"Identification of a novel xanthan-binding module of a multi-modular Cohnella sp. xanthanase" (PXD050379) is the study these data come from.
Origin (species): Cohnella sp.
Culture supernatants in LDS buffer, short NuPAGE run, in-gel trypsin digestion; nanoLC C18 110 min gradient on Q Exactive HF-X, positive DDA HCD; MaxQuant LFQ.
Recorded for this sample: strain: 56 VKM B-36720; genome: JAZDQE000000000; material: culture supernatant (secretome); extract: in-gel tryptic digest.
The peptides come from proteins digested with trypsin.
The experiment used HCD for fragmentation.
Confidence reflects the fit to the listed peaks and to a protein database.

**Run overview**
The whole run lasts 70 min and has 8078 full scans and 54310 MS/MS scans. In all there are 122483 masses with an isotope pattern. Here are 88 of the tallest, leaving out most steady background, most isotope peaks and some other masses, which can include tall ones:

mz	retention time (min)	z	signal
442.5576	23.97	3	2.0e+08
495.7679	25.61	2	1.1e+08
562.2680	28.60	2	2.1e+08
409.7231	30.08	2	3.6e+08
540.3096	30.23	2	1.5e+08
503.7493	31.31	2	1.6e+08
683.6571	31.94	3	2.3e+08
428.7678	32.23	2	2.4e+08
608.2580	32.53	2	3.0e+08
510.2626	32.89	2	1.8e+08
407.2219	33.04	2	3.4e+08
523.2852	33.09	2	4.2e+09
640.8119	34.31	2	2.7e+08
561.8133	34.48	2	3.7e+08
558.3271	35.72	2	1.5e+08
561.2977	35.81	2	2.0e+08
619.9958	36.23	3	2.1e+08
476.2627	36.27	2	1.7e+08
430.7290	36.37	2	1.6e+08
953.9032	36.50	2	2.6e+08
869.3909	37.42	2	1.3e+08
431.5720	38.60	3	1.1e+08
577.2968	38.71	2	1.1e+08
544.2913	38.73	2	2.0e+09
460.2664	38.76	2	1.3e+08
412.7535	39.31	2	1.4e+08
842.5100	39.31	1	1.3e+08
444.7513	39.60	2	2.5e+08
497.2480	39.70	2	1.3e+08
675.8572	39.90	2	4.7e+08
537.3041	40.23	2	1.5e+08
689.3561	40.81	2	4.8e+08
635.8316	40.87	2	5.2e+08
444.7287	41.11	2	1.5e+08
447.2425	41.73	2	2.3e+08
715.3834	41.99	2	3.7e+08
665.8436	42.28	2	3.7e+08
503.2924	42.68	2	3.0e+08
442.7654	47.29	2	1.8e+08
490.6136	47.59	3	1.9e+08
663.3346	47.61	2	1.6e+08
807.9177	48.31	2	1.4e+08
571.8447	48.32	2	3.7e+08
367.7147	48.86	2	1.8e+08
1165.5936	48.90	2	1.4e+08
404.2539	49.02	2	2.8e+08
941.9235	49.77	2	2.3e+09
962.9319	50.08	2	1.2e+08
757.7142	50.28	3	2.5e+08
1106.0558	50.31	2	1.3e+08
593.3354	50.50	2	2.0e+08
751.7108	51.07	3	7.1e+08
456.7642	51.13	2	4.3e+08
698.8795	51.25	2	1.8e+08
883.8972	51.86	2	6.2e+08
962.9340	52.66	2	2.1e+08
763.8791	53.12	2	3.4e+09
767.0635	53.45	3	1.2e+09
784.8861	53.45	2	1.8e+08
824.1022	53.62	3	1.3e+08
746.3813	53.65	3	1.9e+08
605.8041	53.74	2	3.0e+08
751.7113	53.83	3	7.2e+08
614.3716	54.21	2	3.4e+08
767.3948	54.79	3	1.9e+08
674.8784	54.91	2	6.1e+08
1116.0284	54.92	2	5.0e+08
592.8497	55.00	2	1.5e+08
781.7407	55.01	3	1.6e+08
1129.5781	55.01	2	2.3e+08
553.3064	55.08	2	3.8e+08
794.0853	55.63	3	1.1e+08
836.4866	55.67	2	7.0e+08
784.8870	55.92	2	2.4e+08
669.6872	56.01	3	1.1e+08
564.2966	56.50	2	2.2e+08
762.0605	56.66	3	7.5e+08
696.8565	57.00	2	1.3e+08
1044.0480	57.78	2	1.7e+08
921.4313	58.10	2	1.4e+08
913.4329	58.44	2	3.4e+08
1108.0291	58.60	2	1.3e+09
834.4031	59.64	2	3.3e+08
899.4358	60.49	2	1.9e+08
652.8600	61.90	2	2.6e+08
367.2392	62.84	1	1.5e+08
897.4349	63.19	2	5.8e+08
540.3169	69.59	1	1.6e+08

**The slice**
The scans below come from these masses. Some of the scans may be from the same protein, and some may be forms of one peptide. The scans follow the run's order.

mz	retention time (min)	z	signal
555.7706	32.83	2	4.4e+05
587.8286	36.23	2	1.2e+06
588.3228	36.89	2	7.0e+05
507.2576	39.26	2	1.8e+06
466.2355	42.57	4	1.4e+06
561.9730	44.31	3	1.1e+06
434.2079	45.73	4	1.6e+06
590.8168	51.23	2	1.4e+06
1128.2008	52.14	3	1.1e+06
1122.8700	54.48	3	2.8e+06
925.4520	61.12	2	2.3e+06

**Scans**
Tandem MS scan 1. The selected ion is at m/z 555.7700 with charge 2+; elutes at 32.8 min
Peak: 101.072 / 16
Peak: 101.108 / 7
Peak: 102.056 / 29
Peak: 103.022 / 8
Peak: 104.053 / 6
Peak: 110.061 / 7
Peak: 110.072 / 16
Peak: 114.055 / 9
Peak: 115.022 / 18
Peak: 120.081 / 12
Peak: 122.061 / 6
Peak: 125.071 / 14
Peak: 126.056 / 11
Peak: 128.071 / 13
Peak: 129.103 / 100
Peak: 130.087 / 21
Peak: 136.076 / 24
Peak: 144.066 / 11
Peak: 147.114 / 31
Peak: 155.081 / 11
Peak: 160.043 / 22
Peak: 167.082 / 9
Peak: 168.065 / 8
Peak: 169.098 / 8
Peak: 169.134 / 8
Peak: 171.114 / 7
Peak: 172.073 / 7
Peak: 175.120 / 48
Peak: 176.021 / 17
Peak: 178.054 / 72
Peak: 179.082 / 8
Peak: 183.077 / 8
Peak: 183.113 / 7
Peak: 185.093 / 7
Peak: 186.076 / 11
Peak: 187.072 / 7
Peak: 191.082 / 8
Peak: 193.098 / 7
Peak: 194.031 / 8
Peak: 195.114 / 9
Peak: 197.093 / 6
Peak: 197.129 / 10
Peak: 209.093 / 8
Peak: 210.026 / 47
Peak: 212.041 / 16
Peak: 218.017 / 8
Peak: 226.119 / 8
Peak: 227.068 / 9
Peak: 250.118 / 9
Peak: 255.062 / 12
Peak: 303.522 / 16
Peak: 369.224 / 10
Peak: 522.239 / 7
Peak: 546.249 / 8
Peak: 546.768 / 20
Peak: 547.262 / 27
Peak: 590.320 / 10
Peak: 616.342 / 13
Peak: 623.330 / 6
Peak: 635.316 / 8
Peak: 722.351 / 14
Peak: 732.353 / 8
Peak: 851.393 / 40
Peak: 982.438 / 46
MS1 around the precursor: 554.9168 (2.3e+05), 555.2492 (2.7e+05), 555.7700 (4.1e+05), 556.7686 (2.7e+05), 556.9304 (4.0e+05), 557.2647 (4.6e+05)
Labelled peaks:
- y1+ +R, 175.120
- y4+ +TMD, 522.239
- y5+ +L, 635.316
- y6+ +S, 722.351
- y7+ +E, 851.393
- y8+ +M, 982.438
- a1+, 101.108
- parent-H2O++, 546.768
- parent-NH3++, 547.262
- imm(E), 102.056
- imm(M), 104.053
Rank 1: KMESLTMDR [almost certain]
Protein: Argininosuccinate synthase (argG, A0ABT6TX54, Cohnella hashimotonis)

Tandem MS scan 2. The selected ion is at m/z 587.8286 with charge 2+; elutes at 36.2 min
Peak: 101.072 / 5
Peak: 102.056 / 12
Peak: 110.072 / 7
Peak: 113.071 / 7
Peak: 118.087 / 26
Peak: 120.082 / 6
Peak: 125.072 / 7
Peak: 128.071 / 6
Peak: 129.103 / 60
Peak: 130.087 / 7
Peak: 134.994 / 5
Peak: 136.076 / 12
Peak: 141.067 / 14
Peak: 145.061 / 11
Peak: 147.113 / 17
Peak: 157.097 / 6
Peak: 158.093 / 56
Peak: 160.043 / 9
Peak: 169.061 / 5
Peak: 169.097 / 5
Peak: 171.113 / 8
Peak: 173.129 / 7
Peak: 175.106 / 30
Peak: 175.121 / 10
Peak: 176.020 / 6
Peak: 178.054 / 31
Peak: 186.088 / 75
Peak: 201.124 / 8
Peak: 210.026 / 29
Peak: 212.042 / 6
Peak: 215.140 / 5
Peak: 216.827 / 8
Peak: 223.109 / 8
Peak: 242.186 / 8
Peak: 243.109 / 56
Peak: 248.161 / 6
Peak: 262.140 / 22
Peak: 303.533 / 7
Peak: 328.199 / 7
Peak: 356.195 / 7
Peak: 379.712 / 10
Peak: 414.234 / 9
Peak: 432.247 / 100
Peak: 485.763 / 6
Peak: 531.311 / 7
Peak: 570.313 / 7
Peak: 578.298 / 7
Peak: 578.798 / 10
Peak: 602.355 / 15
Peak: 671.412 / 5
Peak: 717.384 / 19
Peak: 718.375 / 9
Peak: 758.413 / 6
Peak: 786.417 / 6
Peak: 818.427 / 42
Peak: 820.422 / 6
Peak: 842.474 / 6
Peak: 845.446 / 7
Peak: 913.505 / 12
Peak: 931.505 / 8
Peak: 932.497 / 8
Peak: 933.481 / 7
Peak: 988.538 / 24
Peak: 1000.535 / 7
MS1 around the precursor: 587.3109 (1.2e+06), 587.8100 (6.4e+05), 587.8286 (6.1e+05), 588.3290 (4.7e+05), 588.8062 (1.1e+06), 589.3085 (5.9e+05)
Labelled peaks:
- y1+ +V, 118.087
- y2+ +G, 175.106
- y3+ +S, 262.140
- y11+, 933.481
- b2+ +LK, 242.186
- b7+, 671.412
- b9+ +NG, 842.474
- b10+ +A, 913.505
- b11+ +S, 1000.535
- y2-H2O+, 157.097
Rank 1: LKVSSGVNGASGV [highly likely]
Protein: Argininosuccinate synthase (argG, A0ABT6TX54, Cohnella hashimotonis)

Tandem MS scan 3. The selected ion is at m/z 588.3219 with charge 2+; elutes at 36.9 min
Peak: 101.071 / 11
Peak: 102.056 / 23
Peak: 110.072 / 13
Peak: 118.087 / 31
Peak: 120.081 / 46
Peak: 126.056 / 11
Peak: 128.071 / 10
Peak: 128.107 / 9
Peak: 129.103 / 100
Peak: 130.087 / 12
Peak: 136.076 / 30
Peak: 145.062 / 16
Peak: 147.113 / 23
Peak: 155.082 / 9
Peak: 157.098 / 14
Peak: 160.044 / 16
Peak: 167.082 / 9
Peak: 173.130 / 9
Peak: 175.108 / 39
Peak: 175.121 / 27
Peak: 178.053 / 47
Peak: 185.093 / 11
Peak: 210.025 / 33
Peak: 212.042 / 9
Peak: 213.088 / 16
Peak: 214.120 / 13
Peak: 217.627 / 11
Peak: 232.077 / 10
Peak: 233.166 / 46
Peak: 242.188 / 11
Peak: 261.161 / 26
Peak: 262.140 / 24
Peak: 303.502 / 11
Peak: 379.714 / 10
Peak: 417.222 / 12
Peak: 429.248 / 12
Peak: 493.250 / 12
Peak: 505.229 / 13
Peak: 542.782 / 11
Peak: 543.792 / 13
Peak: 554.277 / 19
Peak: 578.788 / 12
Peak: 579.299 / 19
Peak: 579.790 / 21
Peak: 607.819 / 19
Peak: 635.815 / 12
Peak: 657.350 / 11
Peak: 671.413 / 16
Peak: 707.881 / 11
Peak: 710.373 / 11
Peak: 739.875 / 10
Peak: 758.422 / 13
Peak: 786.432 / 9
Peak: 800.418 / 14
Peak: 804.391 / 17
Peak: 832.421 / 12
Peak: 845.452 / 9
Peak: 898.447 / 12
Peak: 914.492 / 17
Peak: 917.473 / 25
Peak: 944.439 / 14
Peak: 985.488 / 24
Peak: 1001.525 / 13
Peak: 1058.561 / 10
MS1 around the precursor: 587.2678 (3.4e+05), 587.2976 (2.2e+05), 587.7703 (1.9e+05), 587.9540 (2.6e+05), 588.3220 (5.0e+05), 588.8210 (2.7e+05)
Against scan 2, the neutral mass is about 0.99 Da heavier. Recurring here: that scan's b2+, b7+, y1+, y2+ and y3+. Shifted by that mass: scan 2's b10+ to 914.492, b11+ to 1001.525.
Labelled peaks:
- y1+ +V, 118.087
- y2+ +G, 175.108
- y3+ +S, 262.140
- y6+ +N[Deamidated]GA, 505.229
- b2+ +LK, 242.188
- b7+, 671.413
- b8+ +N[Deamidated], 786.432
- b10+ +GA, 914.492
- b11+ +S, 1001.525
- b12+ +G, 1058.561
- y2-H2O+, 157.098
Rank 1: LKVSSGVN[Deamidated]GASGV [almost certain]
Protein: Argininosuccinate synthase (argG, A0ABT6TX54, Cohnella hashimotonis)

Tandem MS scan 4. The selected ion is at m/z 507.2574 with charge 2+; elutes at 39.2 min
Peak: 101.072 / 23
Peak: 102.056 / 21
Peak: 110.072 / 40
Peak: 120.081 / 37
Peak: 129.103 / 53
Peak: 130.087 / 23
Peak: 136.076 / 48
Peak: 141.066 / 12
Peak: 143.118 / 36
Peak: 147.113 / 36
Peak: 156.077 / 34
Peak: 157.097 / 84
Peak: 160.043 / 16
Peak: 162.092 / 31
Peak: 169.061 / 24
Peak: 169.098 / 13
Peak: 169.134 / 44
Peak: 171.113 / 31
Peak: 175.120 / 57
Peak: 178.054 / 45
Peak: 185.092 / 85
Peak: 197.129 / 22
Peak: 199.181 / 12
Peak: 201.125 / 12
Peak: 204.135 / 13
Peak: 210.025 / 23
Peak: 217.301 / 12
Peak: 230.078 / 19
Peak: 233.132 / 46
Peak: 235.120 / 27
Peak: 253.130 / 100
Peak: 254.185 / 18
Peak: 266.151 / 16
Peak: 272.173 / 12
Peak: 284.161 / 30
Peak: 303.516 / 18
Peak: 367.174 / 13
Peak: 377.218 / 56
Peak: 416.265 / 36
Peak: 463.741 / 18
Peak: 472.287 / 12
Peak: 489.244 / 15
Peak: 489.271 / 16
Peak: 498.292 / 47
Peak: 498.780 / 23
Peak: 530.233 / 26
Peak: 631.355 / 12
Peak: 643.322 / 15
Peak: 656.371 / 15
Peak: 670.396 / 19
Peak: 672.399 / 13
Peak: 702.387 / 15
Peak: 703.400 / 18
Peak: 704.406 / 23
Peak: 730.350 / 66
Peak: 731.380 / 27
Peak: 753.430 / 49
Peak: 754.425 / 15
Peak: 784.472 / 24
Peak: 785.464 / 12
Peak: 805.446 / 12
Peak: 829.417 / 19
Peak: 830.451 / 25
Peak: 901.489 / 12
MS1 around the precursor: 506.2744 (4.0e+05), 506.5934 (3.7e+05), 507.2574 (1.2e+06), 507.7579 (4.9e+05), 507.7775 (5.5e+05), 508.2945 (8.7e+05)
Labelled peaks:
- y1+ +H, 156.077
- y2+ +P, 253.130
- y3+ +N, 367.174
- y4+ +Y, 530.233
- y5+ +L, 643.322
- y6+ +S, 730.350
- y7+ +V, 829.417
- y8++ +P, 463.741
- b2+ +SP, 185.092
- b3+ +V, 284.161
- y2-H2O+, 235.120
- b3-H2O+, 266.151
- a2+, 157.097
- imm(H), 110.072
- imm(Y), 136.076
Rank 1: SPVSLYNPH [almost certain]
Protein: Argininosuccinate synthase (argG, A0ABT6TX54, Cohnella hashimotonis)

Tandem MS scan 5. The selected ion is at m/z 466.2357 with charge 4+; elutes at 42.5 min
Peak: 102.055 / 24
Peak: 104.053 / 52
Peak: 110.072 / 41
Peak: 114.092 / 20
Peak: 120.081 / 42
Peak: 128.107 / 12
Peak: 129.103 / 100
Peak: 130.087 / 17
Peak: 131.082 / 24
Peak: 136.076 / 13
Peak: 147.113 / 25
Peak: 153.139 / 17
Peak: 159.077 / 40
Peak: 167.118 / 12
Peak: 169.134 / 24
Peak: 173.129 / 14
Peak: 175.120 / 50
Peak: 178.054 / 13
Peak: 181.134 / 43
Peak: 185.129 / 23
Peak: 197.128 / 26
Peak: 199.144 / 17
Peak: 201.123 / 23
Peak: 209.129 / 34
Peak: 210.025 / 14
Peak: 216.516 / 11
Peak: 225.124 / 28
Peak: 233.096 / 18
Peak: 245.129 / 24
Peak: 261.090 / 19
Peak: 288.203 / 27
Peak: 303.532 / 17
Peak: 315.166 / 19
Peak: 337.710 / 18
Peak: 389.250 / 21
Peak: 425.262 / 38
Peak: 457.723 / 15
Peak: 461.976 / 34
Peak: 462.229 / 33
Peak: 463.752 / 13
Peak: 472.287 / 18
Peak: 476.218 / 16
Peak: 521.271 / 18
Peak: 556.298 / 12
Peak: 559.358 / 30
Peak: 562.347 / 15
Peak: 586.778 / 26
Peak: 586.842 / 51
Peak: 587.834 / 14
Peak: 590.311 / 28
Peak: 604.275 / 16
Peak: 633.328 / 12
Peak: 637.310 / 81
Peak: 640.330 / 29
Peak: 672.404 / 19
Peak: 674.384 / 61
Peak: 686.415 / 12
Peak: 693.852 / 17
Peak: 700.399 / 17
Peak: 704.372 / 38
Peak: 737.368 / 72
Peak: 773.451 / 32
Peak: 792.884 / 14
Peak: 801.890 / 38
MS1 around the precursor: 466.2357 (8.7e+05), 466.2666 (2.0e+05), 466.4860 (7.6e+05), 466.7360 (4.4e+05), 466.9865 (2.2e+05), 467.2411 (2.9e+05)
Labelled peaks:
- y1+ +R, 175.120
- y2+ +L, 288.203
- y3+ +H, 425.262
- y4+ +M, 556.298
- y7++ +RDV, 463.752
- y8++ +D, 521.271
- y10++ +TM, 637.310
- y11++ +L, 693.852
- y12++ +S, 737.368
- y13++ +E, 801.890
- b4+, 476.218
- b10++, 604.275
- y13-H2O++, 792.884
- parent-NH3++++, 461.976
- imm(E), 102.055
- imm(M), 104.053
- imm(H), 110.072
- parent-NH3++++ M+1, 462.229
Rank 1: KMESLTMDRDVMHLR [almost certain]
Protein: Argininosuccinate synthase (argG, A0ABT6TX54, Cohnella hashimotonis)

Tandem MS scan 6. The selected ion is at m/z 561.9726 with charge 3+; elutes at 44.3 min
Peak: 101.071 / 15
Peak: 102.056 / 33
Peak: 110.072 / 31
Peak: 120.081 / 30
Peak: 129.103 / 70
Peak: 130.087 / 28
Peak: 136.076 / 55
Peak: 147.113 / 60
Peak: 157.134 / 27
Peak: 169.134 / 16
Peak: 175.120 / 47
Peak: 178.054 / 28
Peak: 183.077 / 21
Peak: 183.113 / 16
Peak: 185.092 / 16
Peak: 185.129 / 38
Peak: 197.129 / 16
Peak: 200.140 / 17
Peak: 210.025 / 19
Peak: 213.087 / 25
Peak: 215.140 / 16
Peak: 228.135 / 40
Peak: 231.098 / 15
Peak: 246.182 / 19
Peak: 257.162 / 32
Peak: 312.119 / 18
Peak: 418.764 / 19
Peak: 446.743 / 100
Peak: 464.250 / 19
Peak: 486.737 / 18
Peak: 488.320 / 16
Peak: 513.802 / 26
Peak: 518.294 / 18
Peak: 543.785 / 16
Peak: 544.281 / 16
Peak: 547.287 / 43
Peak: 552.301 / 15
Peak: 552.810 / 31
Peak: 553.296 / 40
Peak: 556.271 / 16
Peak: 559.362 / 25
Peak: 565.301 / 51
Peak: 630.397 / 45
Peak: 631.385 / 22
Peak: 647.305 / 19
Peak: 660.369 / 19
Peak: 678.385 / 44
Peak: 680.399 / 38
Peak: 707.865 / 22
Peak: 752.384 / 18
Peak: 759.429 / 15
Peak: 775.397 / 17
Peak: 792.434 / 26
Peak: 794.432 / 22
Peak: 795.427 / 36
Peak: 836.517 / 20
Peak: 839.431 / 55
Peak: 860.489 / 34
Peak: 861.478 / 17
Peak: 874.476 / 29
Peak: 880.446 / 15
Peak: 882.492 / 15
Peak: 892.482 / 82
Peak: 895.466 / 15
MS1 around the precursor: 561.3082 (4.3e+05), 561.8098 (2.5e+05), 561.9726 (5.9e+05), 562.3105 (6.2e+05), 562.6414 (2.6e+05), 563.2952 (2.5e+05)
Labelled peaks:
- y1+ +K, 147.113
- y2+ +V, 246.182
- y6+, 680.399
- y7+ +D, 795.427
- y8+ +P, 892.482
- y8++, 446.743
- b2+ +KA, 200.140
- b4+ +TY, 464.250
- b5+ +T, 565.301
- b6+ +L, 678.385
- b7+ +N, 792.434
- y1-H2O+, 129.103
- y1-NH3+, 130.087
- y8-H2O+, 874.476
- b2-NH3+, 183.113
- b5-H2O+, 547.287
- b6-H2O+, 660.369
- b7-NH3+, 775.397
- int(PDGTYL), 647.305
- imm(Y), 136.076
Rank 1: KATYTLNPDGTYLVK [almost certain]
Protein: ATPase (KB449_04700, A0ABT6TBP3, Cohnella hashimotonis)

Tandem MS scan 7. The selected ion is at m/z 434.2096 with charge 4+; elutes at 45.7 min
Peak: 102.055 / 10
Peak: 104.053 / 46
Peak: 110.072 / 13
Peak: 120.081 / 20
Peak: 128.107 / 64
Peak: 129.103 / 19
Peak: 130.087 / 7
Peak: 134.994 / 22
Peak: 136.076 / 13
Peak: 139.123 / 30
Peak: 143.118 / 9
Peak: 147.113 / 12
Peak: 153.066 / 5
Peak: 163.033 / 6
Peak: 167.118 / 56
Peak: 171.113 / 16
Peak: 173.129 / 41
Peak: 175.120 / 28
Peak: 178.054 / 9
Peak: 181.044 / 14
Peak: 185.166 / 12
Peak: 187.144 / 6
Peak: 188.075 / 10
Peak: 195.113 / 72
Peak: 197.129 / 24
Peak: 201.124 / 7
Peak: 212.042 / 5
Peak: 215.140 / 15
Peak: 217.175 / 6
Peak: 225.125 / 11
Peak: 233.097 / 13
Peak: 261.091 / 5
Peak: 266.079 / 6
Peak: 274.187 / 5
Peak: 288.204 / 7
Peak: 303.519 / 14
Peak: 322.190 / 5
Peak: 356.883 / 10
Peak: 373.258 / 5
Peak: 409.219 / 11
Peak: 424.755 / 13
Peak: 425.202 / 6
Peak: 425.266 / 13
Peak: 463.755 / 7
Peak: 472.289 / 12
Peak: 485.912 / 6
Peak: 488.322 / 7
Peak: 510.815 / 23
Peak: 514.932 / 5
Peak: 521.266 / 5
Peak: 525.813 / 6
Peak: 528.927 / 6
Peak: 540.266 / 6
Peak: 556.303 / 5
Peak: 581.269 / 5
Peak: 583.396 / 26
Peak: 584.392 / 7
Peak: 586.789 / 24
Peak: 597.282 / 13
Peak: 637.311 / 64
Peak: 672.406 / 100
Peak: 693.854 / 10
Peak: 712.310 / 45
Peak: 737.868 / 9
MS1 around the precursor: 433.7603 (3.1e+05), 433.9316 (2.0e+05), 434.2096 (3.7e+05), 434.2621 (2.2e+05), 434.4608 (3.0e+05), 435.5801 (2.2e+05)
Against scan 5, this peptide measures about 128.10 Da lighter. Recurring here: that scan's y1+, y2+, y3+, y4+, y7++, y8++, y10++ and y11++.
Labelled peaks:
- y1+ +R, 175.120
- y2+ +L, 288.204
- y3+ +H, 425.266
- y4+ +M, 556.303
- y7++ +RDV, 463.755
- y8++ +D, 521.266
- y9++ +M, 586.789
- y10++ +T, 637.311
- y11++ +L, 693.854
- b2+ +ME, 261.091
- a2+, 233.097
- imm(E), 102.055
- imm(M), 104.053
- imm(H), 110.072
Rank 1: MESLTMDRDVMHLR [almost certain]
Protein: Argininosuccinate synthase (argG, A0ABT6TX54, Cohnella hashimotonis)

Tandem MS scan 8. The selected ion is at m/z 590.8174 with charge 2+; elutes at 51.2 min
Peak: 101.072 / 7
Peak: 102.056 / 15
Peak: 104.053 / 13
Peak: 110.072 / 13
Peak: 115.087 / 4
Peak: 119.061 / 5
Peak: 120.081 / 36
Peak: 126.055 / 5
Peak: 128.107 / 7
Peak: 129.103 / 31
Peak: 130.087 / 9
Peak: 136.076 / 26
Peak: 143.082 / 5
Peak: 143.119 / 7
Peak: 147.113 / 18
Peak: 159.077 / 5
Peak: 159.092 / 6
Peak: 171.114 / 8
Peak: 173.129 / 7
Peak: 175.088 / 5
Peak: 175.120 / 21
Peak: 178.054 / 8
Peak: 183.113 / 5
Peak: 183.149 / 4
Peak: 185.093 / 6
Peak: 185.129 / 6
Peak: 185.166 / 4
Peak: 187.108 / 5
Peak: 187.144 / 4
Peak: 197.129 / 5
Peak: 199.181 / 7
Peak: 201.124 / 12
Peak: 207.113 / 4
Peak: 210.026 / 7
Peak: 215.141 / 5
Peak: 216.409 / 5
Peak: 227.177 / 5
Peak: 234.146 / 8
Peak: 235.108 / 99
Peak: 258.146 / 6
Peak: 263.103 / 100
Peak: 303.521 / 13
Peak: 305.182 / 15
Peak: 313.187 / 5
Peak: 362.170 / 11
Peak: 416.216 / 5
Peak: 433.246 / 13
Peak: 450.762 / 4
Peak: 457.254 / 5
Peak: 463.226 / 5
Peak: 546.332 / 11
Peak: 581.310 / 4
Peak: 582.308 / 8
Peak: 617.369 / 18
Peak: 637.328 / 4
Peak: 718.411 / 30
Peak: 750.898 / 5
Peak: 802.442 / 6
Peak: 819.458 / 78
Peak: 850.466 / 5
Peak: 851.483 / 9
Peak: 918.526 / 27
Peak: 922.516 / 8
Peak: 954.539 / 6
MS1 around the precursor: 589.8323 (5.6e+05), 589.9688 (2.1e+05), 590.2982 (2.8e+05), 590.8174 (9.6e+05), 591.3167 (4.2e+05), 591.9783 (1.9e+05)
Labelled peaks:
- y1+ +K, 147.113
- y2+ +S, 234.146
- y3+ +A, 305.182
- y4+ +Q, 433.246
- y5+ +L, 546.332
- y6+ +A, 617.369
- y7+ +T, 718.411
- y8+ +T, 819.458
- y9+ +V, 918.526
- b2+ +DF, 263.103
- b3+ +V, 362.170
- b4+ +T, 463.226
- y1-H2O+, 129.103
- y1-NH3+, 130.087
- y4-NH3+, 416.216
- y8-NH3+, 802.442
- y9-H2O++, 450.762
- a2+, 235.108
- parent-NH3++, 582.308
- int(AS), 159.077
- int(VT-CO), 173.129
- int(VT-H2O), 183.113
- int(AL), 185.129
- int(VT), 201.124
- int(ALQ), 313.187
- imm(Q), 101.072
- imm(F), 120.081
Rank 1: DFVTTALQASK [almost certain]
Protein: ATPase (KB449_04700, A0ABT6TBP3, Cohnella hashimotonis)

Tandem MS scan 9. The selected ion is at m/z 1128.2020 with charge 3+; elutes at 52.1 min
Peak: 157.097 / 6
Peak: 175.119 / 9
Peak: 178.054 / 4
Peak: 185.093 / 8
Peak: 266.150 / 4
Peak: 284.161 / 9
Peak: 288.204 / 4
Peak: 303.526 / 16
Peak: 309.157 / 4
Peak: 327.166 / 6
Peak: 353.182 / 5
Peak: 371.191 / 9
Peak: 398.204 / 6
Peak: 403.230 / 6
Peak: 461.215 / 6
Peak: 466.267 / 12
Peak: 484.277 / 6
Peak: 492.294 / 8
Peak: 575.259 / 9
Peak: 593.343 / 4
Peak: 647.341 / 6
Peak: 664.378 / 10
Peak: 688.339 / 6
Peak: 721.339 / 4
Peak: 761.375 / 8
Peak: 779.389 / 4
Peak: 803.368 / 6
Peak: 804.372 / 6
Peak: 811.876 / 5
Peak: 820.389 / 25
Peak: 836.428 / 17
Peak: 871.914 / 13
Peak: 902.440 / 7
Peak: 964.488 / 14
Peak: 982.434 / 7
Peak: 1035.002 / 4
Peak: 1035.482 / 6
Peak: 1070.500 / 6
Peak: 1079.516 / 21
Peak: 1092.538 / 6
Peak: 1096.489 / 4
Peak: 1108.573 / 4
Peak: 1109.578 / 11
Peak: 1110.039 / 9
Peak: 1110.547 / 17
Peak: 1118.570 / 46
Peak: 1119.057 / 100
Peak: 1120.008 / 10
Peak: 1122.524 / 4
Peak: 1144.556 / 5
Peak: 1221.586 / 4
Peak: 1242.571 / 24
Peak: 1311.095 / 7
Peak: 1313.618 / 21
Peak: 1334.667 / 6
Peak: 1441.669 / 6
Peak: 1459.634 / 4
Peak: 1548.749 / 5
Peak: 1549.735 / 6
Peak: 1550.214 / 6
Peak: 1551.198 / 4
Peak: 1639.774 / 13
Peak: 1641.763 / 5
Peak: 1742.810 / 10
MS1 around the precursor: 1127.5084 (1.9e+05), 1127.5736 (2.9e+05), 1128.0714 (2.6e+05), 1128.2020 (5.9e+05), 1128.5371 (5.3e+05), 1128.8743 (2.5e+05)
Labelled peaks:
- y1+ +R, 175.119
- y2+ +I, 288.204
- y4+ +GF, 492.294
- y5+ +T, 593.343
- y6+ +A, 664.378
- y8+ +GD, 836.428
- y9+ +Q, 964.488
- y10+ +D, 1079.516
- y11+ +Y, 1242.571
- y12+ +A, 1313.618
- y13+ +Q, 1441.669
- y13++, 721.339
- y15+ +PT, 1639.774
- y15++, 820.389
- y24++, 1311.095
- y28++, 1549.735
- b2+ +SP, 185.093
- b3+ +V, 284.161
- b4+ +S, 371.191
- b5+ +L, 484.277
- b6+ +Y, 647.341
- b7+ +N, 761.375
- b10+ +PHI, 1108.573
- b16+, 1742.810
- b16++, 871.914
- b19++ +PTQ, 1035.002
- b20++ +A, 1070.500
- y15-NH3++, 811.876
- b3-H2O+, 266.150
- b4-H2O+, 353.182
- b5-H2O+, 466.267
- a2+, 157.097
- int(PTQ-H2O), 309.157
- int(PTQ), 327.166
- int(PTQA), 398.204
- b10+ M+1, 1109.578
Rank 1: SPVSLYNPHIATM[Oxidation]EADPTQAYDQGDATGFIR selected as M+1 [almost certain]
Protein: Argininosuccinate synthase (argG, A0ABT6TX54, Cohnella hashimotonis)

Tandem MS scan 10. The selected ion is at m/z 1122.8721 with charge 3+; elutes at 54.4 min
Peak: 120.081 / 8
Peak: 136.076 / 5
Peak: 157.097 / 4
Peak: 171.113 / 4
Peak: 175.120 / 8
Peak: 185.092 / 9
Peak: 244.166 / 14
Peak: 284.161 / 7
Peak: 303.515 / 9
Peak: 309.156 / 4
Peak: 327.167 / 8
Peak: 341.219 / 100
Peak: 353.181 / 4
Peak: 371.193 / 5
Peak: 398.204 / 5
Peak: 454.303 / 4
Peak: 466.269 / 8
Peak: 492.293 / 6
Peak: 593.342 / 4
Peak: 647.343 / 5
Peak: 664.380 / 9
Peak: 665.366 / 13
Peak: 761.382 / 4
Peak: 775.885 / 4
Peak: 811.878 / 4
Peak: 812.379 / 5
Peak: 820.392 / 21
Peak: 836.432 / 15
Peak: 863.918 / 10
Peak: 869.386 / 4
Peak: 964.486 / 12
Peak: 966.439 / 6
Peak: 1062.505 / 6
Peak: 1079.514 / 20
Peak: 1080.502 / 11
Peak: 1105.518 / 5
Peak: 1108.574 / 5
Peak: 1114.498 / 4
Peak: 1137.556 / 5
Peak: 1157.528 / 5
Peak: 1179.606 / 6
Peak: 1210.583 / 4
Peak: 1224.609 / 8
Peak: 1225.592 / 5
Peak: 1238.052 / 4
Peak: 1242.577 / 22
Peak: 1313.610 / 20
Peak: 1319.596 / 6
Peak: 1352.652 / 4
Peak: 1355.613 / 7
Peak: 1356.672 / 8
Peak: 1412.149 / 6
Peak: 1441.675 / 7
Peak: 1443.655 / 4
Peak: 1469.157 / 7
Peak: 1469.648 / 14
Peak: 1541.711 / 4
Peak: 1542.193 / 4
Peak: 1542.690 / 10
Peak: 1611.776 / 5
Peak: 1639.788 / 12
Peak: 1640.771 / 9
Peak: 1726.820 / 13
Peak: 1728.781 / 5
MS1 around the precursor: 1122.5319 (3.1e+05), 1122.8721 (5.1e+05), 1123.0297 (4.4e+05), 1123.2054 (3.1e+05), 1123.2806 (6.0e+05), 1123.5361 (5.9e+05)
Labelled peaks:
- y1+ +R, 175.120
- y4+ +GFI, 492.293
- y5+ +T, 593.342
- y6+ +A, 664.380
- y8+ +GD, 836.432
- y9+ +Q, 964.486
- y10+ +D, 1079.514
- y11+ +Y, 1242.577
- y12+ +A, 1313.610
- y13+ +Q, 1441.675
- y15+ +PT, 1639.788
- y15++, 820.392
- y28++, 1541.711
- b2+ +SP, 185.092
- b3+ +V, 284.161
- b4+ +S, 371.193
- b6+ +LY, 647.343
- b7+ +N, 761.382
- b10+ +PHI, 1108.574
- b11+ +A, 1179.606
- b15+, 1611.776
- b16+ +D, 1726.820
- b16++, 863.918
- b20++, 1062.505
- y15-NH3++, 811.878
- y16-NH3++, 869.386
- b4-H2O+, 353.181
- b5-H2O+, 466.269
- a2+, 157.097
- int(PTQ-H2O), 309.156
- int(PTQ), 327.167
- int(PTQA), 398.204
- imm(F), 120.081
- imm(Y), 136.076
- y15-NH3++ M+1, 812.379
Rank 1: SPVSLYNPHIATMEADPTQAYDQGDATGFIR selected as M+1 [almost certain]
Protein: Argininosuccinate synthase (argG, A0ABT6TX54, Cohnella hashimotonis)

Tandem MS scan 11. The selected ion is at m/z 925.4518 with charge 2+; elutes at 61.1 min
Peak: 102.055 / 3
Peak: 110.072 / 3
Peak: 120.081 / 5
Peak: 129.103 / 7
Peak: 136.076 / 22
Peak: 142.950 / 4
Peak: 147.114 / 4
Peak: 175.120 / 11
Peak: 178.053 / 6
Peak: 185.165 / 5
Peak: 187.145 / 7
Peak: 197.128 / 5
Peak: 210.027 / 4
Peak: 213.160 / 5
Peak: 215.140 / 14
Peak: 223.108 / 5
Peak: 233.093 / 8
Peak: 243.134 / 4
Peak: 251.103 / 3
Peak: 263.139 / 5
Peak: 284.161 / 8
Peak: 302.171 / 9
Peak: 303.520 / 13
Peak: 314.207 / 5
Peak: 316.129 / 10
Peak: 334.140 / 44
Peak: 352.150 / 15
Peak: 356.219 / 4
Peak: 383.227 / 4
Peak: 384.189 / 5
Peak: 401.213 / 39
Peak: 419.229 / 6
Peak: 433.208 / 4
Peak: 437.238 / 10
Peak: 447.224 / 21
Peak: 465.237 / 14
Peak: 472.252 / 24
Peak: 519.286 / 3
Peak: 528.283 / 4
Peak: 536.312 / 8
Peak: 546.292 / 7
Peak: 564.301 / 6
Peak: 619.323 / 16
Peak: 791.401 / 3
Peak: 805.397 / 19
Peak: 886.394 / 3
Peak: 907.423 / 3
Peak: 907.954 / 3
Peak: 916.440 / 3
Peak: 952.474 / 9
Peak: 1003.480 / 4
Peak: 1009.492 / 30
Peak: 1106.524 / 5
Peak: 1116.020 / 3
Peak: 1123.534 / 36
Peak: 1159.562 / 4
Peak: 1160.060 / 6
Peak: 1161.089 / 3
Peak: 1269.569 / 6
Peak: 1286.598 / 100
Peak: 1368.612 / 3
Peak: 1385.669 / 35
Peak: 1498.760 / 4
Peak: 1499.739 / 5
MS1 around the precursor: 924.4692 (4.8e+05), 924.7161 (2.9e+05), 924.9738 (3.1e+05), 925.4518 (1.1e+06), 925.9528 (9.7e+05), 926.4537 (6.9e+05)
Labelled peaks:
- y1+ +R, 175.120
- y3+ +PE, 401.213
- y4+ +A, 472.252
- y5+ +F, 619.323
- y6+ +W, 805.397
- y7+ +F, 952.474
- y8+ +G, 1009.492
- y9+ +N, 1123.534
- y10+ +Y, 1286.598
- y11+ +V, 1385.669
- y12+ +L, 1498.760
- b2+ +YS, 251.103
- b3+ +T, 352.150
- b4+ +L, 465.237
- b5+ +V, 564.301
- y3-NH3+, 384.189
- y9-NH3+, 1106.524
- y10-NH3+, 1269.569
- y13-H2O++, 791.401
- b2-H2O+, 233.093
- b3-H2O+, 334.140
- b4-H2O+, 447.224
- b5-H2O+, 546.292
- a2+, 223.108
- a4+, 437.238
- a5+, 536.312
- parent-H2O++, 916.440
- int(LV-CO), 185.165
- int(TL-CO), 187.145
- int(TL-H2O), 197.128
- int(LV), 213.160
- int(TL), 215.140
- int(VY), 263.139
- int(STL-H2O), 284.161
- int(STL), 302.171
- int(TLV), 314.207
- imm(E), 102.055
- imm(F), 120.081
- imm(Y), 136.076
Rank 1: YSTLVYNGFWFAPER [almost certain]
Protein: Argininosuccinate synthase (argG, A0ABT6TX54, Cohnella hashimotonis)

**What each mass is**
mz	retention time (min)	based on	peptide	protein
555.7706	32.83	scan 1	KMESLTMDR	argG
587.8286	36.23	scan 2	LKVSSGVNGASGV	argG
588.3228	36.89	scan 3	LKVSSGVN[Deamidated]GASGV	argG
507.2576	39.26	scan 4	SPVSLYNPH	argG
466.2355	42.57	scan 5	KMESLTMDRDVMHLR	argG
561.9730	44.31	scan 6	KATYTLNPDGTYLVK	ATPase (A0ABT6TBP3)
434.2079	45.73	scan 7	MESLTMDRDVMHLR	argG
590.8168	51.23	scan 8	DFVTTALQASK	ATPase (A0ABT6TBP3)
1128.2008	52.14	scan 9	SPVSLYNPHIATM[Oxidation]EADPTQAYDQGDATGFIR selected as M+1	argG
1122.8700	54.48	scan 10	SPVSLYNPHIATMEADPTQAYDQGDATGFIR selected as M+1	argG
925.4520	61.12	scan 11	YSTLVYNGFWFAPER	argG

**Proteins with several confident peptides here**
- Scans 1, 2, 3, 4, 5, 7, 9, 10 and 11: 7 peptides of Argininosuccinate synthase (argG, A0ABT6TX54, Cohnella hashimotonis). These scans cover residues 295-309, 316-330, 364-394 and 400-412 of its 412 residues.
- Scans 6 and 8: 2 peptides of ATPase (KB449_04700, A0ABT6TBP3, Cohnella hashimotonis). These scans cover residues 89-103 and 138-148 of its 148 residues.